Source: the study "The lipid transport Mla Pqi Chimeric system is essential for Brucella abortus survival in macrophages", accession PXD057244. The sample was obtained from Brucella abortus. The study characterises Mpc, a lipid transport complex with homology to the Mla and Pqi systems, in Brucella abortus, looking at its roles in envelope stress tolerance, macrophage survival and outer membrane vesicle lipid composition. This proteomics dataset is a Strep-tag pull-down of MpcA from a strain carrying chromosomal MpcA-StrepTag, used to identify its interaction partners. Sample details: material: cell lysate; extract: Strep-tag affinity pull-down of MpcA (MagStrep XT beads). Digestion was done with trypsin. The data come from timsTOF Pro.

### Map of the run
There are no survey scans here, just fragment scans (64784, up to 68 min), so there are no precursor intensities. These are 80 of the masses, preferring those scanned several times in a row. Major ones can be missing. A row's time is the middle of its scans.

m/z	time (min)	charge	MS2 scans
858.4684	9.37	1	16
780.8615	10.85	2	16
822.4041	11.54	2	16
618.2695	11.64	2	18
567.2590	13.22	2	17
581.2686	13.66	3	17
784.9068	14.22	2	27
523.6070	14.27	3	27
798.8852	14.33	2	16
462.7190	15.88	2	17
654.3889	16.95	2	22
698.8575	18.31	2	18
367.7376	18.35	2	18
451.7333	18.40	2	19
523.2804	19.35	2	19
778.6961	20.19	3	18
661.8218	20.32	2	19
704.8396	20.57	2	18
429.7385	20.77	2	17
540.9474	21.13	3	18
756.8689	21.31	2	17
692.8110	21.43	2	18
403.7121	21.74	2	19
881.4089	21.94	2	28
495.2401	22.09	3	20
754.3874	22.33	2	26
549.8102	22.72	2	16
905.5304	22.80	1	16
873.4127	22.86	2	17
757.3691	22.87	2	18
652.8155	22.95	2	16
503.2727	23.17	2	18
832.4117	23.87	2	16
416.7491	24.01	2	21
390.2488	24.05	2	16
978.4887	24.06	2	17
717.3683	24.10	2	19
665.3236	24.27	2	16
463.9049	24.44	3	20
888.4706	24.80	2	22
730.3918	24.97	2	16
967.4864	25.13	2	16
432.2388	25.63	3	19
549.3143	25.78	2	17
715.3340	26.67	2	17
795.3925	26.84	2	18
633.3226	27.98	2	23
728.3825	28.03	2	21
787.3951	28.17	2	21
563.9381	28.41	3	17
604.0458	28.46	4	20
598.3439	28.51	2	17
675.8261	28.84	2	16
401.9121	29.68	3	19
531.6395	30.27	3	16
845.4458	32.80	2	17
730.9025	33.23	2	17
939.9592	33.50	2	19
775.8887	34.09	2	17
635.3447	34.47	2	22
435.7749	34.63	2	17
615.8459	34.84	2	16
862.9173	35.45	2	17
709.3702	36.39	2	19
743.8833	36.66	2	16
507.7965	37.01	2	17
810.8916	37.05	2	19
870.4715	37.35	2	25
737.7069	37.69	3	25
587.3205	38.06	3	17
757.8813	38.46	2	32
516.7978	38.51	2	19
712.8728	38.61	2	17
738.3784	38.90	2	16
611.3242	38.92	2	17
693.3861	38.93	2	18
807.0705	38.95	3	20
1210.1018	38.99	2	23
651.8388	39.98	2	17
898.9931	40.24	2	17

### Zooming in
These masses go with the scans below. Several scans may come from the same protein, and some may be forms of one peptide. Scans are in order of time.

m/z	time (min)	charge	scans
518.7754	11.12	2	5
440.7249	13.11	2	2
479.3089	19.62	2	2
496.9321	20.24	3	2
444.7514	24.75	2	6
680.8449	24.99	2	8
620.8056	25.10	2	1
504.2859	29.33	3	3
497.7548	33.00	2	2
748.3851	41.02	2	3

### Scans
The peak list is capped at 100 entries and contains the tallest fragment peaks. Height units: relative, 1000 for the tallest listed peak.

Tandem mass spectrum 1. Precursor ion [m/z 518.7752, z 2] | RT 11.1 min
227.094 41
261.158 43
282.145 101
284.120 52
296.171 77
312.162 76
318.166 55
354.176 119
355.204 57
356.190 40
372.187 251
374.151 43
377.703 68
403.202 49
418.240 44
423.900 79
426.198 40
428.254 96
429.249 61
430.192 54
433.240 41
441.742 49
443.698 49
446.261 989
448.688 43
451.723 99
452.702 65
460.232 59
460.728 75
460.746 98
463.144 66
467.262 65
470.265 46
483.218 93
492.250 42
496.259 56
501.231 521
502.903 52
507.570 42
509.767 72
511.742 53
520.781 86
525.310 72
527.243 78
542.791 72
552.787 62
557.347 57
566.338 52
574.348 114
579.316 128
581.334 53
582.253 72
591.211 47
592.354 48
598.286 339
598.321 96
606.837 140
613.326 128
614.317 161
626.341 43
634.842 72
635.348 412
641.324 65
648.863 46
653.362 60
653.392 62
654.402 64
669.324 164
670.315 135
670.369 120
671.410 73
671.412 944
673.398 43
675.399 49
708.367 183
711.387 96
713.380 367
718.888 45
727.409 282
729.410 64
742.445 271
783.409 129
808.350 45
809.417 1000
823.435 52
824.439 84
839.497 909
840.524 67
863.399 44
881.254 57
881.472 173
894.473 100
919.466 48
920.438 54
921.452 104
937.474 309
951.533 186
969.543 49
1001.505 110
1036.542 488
Annotation: 579.32 [y4], 708.37 [y5 +E], 809.42 [y6 +T], 937.47 [y7 +Q], 919.47 [y7-18], 920.44 [y7-17], 460.23 [y7-18^2], 460.73 [y7-17^2], 509.77 [precursor-18^2], 1036.54 [precursor]
Proposed peptides:
1. VQTEEFKR 0.90
Further peaks fit a co-eluting peptide: VLAGKDEPAPKPTTK/3 at m/z 517.96, with 446.26 [y4], 671.41 [y6], 713.38 [b7], 742.45 [y7], 839.50 [y8], 881.47 [b9]

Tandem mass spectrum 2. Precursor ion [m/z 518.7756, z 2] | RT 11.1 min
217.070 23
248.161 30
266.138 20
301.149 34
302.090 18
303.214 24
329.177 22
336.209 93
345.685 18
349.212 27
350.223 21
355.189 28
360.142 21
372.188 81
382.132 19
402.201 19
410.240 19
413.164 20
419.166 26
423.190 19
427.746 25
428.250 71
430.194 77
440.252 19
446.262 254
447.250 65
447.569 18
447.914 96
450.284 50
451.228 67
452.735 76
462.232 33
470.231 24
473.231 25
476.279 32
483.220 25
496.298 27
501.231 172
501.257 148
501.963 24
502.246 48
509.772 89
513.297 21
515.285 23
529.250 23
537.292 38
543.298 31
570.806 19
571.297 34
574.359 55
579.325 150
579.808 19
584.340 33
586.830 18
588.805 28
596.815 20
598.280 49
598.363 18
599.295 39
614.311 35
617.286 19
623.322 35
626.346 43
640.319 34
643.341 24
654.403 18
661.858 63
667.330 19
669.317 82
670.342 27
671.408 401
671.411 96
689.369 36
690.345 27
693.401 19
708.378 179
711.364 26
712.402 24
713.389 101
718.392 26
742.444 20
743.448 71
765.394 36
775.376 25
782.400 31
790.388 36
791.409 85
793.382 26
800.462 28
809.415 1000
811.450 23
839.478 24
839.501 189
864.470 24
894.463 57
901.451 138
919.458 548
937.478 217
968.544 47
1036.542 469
Same precursor as scan 1 and at about the same time. Recurring here: that scan's y4, y5, y6 and y7.
Annotation: 303.21 [y2 +KR], 450.28 [y3 +F], 579.33 [y4 +E], 708.38 [y5 +E], 809.42 [y6 +T], 937.48 [y7 +Q], 329.18 [b3 +VQT], 690.35 [y5-18], 345.69 [y5-18^2], 791.41 [y6-18], 919.46 [y7-18], 509.77 [precursor-18^2], 1036.54 [precursor], 360.14 [int. TEE]
Proposed peptides:
1. VQTEEFKR 0.99
Further peaks fit a co-eluting peptide: VLAGKDEPAPKPTTK/3 at m/z 517.96, with 248.16 [y2], 446.26 [y4], 574.36 [y5], 584.34 [b6], 671.41 [y6], 742.44 [y7], 839.50 [y8], 968.54 [y9]

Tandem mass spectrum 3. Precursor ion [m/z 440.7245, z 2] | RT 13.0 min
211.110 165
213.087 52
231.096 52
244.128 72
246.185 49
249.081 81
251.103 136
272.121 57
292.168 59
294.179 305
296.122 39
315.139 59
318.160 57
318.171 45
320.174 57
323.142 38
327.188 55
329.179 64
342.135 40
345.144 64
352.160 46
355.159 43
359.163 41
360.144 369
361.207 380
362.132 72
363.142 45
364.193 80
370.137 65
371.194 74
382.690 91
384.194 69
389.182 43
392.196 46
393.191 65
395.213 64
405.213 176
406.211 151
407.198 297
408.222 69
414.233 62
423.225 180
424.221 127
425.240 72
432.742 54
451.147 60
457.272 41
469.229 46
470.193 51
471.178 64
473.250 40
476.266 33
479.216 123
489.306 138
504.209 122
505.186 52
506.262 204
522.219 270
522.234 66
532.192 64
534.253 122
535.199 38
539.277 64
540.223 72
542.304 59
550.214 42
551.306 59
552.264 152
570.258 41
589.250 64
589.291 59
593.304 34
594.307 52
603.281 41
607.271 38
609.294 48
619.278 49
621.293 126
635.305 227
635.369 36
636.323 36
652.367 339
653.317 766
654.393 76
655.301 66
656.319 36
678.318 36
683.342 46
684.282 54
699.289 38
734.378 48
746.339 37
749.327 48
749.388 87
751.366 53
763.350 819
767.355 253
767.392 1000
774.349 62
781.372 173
Relative to scan 1, this peptide measures about 156.10 Da lighter. Moved by the same mass: scan 1's y4 to 423.23 (y3 here), y5 to 552.26 (y4 here), y6 to 653.32 (y5 here), y7 to 781.37 (y6 here).
Annotation: 294.18 [y2 +FK], 423.23 [y3 +E], 552.26 [y4 +E], 653.32 [y5 +T], 781.37 [y6 +Q], 329.18 [b3 +VQT], 405.21 [y3-18], 534.25 [y4-18], 635.31 [y5-18], 318.16 [y5-18^2], 763.35 [y6-18], 211.11 [b2-17]
Proposed peptides:
1. VQTEEFK 0.98
Further peaks fit a co-eluting peptide: IDYKDVK/2 at m/z 440.74, with 361.21 [y3], 489.31 [y4], 652.37 [y5], 767.39 [y6]

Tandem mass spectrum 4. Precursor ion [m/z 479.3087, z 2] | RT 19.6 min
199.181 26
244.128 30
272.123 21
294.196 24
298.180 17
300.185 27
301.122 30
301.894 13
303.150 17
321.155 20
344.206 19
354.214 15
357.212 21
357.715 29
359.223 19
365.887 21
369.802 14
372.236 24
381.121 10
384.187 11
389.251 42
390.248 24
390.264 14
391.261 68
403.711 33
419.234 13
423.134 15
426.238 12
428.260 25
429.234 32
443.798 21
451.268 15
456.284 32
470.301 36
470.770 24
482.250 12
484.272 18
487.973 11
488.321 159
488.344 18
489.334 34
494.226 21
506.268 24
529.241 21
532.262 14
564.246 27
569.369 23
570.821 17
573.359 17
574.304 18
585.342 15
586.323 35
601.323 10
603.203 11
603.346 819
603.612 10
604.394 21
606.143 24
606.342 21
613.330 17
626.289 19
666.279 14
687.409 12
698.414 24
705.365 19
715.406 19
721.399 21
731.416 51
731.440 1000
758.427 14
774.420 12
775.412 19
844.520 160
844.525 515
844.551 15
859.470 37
Annotation: 389.25 [y3 +ITR], 488.32 [y4 +V], 603.35 [y5 +D], 731.44 [y6 +K], 844.53 [y7 +L], 470.30 [b4], 569.37 [b5 +V], 586.32 [y5-17], 357.72 [y6-17^2], 199.18 [a2], 244.13 [int. KD], 357.21 [int. LKD], 429.23 [int. DVIT], 456.28 [int. LKDV]
Proposed peptides:
1. ILKDVITR 0.99

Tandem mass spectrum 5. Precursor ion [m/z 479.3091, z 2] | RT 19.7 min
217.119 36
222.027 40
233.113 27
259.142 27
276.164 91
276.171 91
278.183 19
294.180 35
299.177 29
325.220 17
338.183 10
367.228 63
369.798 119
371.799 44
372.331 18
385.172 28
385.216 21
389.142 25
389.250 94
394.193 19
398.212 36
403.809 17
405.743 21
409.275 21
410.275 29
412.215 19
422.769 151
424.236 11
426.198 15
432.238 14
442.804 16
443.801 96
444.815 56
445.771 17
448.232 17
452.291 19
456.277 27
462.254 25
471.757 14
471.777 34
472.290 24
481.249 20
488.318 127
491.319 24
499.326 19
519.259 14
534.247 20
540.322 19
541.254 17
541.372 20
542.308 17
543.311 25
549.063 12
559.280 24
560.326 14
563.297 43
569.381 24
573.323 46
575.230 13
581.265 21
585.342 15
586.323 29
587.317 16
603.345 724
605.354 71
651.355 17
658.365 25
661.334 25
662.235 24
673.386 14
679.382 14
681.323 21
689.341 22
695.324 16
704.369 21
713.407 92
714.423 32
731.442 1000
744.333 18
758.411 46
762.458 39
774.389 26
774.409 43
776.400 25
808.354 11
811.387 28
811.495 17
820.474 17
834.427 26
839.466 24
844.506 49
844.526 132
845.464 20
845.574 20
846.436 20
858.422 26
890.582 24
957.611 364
Same precursor as scan 4 and at about the same time. The peaks in common include scan 4's y3, y4, y5, y6 and y7.
Annotation: 276.16 [y2 +TR], 389.25 [y3 +I], 488.32 [y4 +V], 603.35 [y5 +D], 731.44 [y6 +K], 844.53 [y7 +L], 422.77 [y7^2], 259.14 [y2-17], 585.34 [y5-18], 586.32 [y5-17], 452.29 [b4-18], 957.61 [precursor]
Proposed peptides:
1. ILKDVITR 0.99

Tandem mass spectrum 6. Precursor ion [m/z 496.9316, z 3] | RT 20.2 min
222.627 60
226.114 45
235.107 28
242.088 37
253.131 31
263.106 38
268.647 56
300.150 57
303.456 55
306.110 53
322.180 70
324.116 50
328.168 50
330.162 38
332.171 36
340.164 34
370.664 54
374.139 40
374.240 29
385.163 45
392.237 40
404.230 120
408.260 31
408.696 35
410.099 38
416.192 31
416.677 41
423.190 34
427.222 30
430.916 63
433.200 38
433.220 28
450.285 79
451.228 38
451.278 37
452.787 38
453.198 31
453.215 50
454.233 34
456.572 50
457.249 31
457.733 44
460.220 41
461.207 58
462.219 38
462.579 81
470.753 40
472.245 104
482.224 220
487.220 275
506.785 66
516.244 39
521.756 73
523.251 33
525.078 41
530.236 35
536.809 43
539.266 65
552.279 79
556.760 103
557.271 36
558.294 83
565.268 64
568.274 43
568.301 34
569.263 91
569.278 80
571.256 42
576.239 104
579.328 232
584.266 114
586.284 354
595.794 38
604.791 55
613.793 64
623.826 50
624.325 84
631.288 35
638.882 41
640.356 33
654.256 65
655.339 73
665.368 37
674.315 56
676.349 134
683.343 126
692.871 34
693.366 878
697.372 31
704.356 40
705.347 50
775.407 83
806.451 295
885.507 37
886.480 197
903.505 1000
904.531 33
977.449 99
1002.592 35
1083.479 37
Annotation: 450.29 [y3 +FRK], 579.33 [y4 +E], 693.37 [y5 +N], 806.45 [y6 +I], 903.51 [y7 +P], 1002.59 [y8 +V], 623.83 [y10^2 +DE], 487.22 [b4], 586.28 [b5 +V], 683.34 [b6 +P], 676.35 [y5-17], 885.51 [y7-18], 886.48 [y7-17], 340.16 [b3-18], 235.11 [b4-18^2], 568.27 [b5-18], 569.26 [b5-17], 558.29 [a5], 655.34 [a6], 433.22 [int. EFR], 454.23 [int. PINE], 472.25 [int. KDEV]
Proposed peptides:
1. NKDEVPINEFRK 0.99

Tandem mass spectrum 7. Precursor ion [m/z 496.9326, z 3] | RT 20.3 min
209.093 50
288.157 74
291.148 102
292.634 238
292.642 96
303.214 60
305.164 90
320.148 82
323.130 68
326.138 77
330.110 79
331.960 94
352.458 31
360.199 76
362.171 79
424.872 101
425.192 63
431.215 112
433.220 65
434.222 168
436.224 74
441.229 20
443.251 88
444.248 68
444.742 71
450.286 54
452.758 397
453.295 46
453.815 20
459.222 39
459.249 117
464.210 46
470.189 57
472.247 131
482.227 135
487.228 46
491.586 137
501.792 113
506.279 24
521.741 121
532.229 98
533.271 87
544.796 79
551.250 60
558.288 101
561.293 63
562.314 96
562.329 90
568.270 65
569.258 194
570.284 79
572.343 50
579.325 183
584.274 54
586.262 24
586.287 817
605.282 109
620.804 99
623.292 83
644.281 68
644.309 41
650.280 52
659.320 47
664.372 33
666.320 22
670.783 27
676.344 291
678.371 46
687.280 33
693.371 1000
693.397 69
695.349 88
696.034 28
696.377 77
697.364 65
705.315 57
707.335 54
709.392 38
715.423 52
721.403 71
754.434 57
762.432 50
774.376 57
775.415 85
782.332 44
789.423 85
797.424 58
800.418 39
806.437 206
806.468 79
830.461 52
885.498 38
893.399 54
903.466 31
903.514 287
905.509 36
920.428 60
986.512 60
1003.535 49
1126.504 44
The same precursor as scan 6 and at about the same time. Shared peaks include that scan's b5, y3, y4, y5, y6 and y7.
Annotation: 303.21 [y2 +RK], 450.29 [y3 +F], 579.33 [y4 +E], 693.37 [y5 +N], 806.44 [y6 +I], 903.51 [y7 +P], 501.79 [y8^2 +V], 586.29 [b5], 676.34 [y5-17], 789.42 [y6-17], 885.50 [y7-18], 443.25 [y7-18^2], 470.19 [b4-17], 568.27 [b5-18], 569.26 [b5-17], 666.32 [b6-17], 558.29 [a5], 433.22 [int. EFR]
Proposed peptides:
1. NKDEVPINEFRK 0.99

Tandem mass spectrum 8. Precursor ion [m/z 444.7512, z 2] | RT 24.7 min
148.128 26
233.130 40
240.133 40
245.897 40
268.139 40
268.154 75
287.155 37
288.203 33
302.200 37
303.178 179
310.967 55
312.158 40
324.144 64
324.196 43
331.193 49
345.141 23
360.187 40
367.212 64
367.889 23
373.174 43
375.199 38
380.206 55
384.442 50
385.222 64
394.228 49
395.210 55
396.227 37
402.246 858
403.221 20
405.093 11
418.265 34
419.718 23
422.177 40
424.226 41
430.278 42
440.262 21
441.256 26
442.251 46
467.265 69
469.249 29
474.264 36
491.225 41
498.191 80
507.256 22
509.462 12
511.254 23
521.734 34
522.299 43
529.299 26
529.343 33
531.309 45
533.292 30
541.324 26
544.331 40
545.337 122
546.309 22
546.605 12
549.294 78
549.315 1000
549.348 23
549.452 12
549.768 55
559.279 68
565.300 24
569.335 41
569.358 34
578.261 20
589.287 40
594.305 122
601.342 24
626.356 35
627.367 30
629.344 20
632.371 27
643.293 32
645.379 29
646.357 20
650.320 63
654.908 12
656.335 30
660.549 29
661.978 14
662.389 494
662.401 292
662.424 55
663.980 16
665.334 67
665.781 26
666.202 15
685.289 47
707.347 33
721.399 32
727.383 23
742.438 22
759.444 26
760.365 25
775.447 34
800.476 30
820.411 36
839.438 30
Annotation: 303.18 [y2 +QR], 402.25 [y3 +V], 549.32 [y4 +F], 662.40 [y5 +L], 385.22 [y3-17], 531.31 [y4-18], 645.38 [y5-17], 469.25 [b4-18]
Proposed peptides:
1. EPLFVQR 0.99

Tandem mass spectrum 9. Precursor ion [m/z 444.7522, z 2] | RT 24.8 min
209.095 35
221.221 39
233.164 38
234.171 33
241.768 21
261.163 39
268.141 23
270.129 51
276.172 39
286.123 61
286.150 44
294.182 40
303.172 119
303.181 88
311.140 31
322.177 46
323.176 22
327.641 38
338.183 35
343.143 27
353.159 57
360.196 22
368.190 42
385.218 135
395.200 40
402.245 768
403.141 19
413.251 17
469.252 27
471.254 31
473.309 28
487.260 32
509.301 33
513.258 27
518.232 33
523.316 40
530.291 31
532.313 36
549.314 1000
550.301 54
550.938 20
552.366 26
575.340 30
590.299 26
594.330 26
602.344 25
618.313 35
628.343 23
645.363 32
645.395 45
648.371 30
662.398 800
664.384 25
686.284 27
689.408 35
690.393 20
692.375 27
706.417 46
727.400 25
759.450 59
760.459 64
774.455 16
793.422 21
The same precursor as scan 8 and at about the same time. Recurring here: scan 8's y2, y3, y4 and y5.
Annotation: 303.18 [y2 +QR], 402.25 [y3 +V], 549.31 [y4 +F], 662.40 [y5 +L], 759.45 [y6 +P], 487.26 [b4], 286.15 [y2-17], 385.22 [y3-17], 209.10 [b2-18], 322.18 [b3-18]
Proposed peptides:
1. EPLFVQR 0.99

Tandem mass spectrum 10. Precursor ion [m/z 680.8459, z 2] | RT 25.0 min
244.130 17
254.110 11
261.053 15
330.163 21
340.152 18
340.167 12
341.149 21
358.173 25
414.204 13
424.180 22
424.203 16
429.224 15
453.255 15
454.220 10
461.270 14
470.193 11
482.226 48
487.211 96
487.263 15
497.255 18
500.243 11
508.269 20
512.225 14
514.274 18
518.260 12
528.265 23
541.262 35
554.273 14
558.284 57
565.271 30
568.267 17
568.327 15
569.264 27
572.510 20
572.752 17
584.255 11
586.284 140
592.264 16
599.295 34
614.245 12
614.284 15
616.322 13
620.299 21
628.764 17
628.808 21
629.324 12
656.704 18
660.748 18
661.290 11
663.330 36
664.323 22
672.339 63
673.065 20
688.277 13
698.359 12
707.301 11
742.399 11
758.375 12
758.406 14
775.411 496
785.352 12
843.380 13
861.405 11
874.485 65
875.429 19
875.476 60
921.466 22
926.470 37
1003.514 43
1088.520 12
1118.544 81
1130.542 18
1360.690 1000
Compared with scan 6, this peptide measures about 128.10 Da lighter. Recurring here: scan 6's b4 and b5. Shifted by that mass: that scan's y5 to 565.27 (y4 here), y7 to 775.41 (y6 here), y8 to 874.49 (y7 here).
Annotation: 565.27 [y4], 775.41 [y6 +PI], 874.49 [y7 +V], 1003.51 [y8 +E], 1118.54 [y9 +D], 358.17 [b3 +NKD], 487.21 [b4 +E], 586.28 [b5 +V], 758.38 [y6-17], 429.22 [y7-17^2], 340.17 [b3-18], 341.15 [b3-17], 470.19 [b4-17], 568.27 [b5-18], 569.26 [b5-17], 558.28 [a5], 672.34 [precursor-17^2], 1360.69 [precursor]
Proposed peptides:
1. NKDEVPINEFR 0.99

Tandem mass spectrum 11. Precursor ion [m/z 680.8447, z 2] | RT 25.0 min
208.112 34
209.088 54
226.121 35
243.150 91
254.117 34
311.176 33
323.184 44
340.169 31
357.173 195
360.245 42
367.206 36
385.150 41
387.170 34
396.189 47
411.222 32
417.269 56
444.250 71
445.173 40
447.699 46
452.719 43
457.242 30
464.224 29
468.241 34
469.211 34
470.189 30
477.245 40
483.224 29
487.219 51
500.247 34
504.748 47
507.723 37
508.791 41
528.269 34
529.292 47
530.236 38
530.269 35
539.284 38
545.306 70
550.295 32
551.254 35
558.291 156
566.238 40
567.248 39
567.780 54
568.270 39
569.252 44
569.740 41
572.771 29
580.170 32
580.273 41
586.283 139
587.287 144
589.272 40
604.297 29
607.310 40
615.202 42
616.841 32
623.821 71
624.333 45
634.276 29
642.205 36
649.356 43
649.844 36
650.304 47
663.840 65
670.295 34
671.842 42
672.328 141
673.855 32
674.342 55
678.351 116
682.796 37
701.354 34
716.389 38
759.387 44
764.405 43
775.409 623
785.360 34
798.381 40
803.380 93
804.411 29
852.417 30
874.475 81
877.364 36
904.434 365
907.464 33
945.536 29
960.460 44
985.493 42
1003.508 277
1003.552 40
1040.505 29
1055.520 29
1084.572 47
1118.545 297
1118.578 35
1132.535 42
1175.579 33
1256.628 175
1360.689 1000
Same precursor as scan 10 and at about the same time. The peaks in common include scan 10's b4, b5, y6, y7, y8 and y9.
Annotation: 678.35 [y5], 775.41 [y6 +P], 874.48 [y7 +V], 1003.51 [y8 +E], 1118.55 [y9 +D], 623.82 [y10^2 +K], 487.22 [b4], 586.28 [b5 +V], 985.49 [y8-18], 551.25 [y9-17^2], 226.12 [b2-17], 469.21 [b4-18], 470.19 [b4-17], 568.27 [b5-18], 569.25 [b5-17], 558.29 [a5], 671.84 [precursor-18^2], 672.33 [precursor-17^2], 1360.69 [precursor]
Proposed peptides:
1. NKDEVPINEFR 0.99

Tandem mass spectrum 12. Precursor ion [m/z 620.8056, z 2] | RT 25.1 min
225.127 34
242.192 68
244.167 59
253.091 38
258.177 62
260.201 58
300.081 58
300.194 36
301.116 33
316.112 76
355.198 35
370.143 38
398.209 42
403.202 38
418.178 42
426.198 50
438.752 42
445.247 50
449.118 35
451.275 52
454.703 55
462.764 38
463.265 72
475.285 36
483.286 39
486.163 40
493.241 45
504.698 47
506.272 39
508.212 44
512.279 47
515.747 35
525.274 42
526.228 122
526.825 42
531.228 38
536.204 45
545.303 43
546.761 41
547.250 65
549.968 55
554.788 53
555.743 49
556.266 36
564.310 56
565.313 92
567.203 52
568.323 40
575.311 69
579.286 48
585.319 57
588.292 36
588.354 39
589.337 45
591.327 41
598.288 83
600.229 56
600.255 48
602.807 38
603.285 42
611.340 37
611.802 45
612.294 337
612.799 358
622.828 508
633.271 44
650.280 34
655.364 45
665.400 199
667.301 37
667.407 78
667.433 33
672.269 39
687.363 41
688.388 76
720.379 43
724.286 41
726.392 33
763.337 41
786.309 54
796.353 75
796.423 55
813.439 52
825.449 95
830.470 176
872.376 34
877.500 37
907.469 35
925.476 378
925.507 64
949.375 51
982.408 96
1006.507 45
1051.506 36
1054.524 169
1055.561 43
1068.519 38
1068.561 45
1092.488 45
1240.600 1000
Annotation: 665.40 [y5], 796.42 [y6 +M], 925.48 [y7 +E], 1054.52 [y8 +E], 258.18 [y2-17], 907.47 [y7-18], 786.31 [b6-17], 949.38 [b7-17], 611.80 [precursor-18^2], 612.29 [precursor-17^2], 1240.60 [precursor], 612.80 [precursor-17^2 13C]
Proposed peptides:
1. WEEMNLYKK 0.98

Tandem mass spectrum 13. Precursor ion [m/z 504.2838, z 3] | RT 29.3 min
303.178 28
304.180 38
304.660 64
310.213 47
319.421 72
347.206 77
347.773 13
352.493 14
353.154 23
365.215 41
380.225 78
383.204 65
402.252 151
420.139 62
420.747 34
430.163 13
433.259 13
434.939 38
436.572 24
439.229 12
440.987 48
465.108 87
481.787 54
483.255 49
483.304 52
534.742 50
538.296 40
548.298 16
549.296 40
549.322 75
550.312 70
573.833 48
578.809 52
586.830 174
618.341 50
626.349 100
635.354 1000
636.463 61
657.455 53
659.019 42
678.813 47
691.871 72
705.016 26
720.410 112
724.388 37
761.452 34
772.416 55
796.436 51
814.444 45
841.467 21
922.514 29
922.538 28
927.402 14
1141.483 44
Against scan 9, the neutral mass is about 622.34 Da heavier. Recurring here: scan 9's y2, y3 and y4.
Annotation: 303.18 [y2 +QR], 402.25 [y3 +V], 549.32 [y4 +F], 380.23 [y6^2 +PL], 586.83 [y9^2 +QRE], 635.35 [y10^2 +P], 720.41 [y12^2 +GL], 626.35 [y10-18^2], 383.20 [int. REP]
Proposed peptides:
1. AGLPQREPLFVQR 0.90

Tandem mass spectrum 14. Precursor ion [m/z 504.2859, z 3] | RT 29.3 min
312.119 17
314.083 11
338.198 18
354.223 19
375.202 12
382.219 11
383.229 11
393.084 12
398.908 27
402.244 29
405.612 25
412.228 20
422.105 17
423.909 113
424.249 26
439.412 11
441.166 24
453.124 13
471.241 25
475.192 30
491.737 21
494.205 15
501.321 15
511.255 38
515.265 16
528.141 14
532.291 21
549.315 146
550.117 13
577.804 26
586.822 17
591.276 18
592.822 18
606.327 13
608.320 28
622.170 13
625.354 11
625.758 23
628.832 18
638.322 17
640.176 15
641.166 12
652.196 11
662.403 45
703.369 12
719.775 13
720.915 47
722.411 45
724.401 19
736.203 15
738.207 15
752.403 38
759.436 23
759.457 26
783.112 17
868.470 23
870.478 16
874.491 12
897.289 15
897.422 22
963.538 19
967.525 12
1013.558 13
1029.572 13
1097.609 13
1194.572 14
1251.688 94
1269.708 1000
Same precursor as scan 13 and at about the same time. The peaks in common include that scan's y3, y4 and y9^2.
Annotation: 402.24 [y3 +VQR], 549.32 [y4 +F], 662.40 [y5 +L], 759.46 [y6 +P], 586.82 [y9^2 +QRE], 1269.71 [y10 +P], 423.91 [y10^3], 752.40 [b7], 532.29 [y4-17], 870.48 [y7-18], 1251.69 [y10-18], 606.33 [b6-17], 375.20 [int. FVQ], 382.22 [int. PQR], 608.32 [int. PQREP]
Proposed peptides:
1. AGLPQREPLFVQR 0.99

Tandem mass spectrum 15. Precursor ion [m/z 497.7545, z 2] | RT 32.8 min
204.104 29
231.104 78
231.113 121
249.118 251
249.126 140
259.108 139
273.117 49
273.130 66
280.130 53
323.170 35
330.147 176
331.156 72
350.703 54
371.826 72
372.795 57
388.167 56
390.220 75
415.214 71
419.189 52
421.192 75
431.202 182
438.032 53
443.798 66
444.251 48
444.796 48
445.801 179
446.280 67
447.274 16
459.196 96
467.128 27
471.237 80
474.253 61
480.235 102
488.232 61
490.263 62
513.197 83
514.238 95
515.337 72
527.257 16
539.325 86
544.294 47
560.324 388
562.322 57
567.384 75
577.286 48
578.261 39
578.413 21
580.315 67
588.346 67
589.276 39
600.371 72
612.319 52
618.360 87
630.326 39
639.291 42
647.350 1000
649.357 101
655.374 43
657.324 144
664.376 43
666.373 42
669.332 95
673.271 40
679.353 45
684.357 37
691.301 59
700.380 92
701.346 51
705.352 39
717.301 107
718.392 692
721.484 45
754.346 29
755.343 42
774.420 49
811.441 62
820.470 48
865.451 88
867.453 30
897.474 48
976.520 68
Annotation: 446.28 [y3 +WIK], 560.32 [y4 +N], 647.35 [y5 +S], 718.39 [y6 +A], 865.45 [y7 +F], 630.33 [y5-17], 700.38 [y6-18], 259.11 [b2-18], 330.15 [b3-18], 717.30 [b6-18], 249.13 [a2]
Proposed peptides:
1. EFASNWIK 0.99

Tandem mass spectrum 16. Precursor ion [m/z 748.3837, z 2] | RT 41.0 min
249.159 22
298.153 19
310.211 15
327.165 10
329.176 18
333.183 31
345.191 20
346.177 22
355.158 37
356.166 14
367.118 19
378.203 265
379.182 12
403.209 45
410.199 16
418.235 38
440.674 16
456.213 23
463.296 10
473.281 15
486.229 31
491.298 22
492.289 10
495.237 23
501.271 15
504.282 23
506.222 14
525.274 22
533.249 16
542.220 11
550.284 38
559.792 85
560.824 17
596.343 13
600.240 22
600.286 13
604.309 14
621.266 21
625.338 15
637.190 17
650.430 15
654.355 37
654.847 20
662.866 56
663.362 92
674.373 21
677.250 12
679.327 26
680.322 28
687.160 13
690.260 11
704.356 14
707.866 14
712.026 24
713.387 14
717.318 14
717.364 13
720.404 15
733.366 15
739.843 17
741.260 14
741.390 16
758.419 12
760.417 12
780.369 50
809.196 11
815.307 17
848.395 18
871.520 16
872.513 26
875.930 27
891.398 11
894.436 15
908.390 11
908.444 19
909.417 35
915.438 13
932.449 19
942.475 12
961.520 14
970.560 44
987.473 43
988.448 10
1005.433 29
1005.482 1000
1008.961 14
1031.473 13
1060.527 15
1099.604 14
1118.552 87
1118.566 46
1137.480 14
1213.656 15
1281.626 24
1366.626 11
Annotation: 403.21 [y3 +PMR], 550.28 [y4 +F], 679.33 [y5 +E], 780.37 [y6 +T], 908.44 [y7 +Q], 1005.48 [y8 +P], 1118.57 [y9 +L], 559.79 [y9^2], 1281.63 [y10 +Y], 378.20 [b3 +TLY], 533.25 [y4-17], 891.40 [y7-17], 987.47 [y8-18], 988.45 [y8-17], 473.28 [b4-18], 327.17 [int. PQT], 506.22 [int. QTEF]
Proposed peptides:
1. TLYLPQTEFPMR 0.99

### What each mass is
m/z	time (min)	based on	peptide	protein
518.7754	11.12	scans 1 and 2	VQTEEFKR	ileS
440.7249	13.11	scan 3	VQTEEFK	ileS
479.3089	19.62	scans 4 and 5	ILKDVITR	ileS
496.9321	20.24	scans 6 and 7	NKDEVPINEFRK	ileS
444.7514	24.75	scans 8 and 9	EPLFVQR	ileS
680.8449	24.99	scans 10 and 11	NKDEVPINEFR	ileS
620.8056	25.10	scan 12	WEEMNLYKK	ileS
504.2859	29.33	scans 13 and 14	AGLPQREPLFVQR	ileS
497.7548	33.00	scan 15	EFASNWIK	ileS
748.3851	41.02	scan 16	TLYLPQTEFPMR	ileS

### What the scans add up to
- Scans 1, 2, 3, 4, 5, 6, 7, 8, 9, 10, 11, 12, 13, 14, 15 and 16: 10 peptides of Isoleucine--tRNA ligase (ileS, P0C123). These scans cover residues 12-45, 78-85, 121-132 and 136-151 of its 972 residues.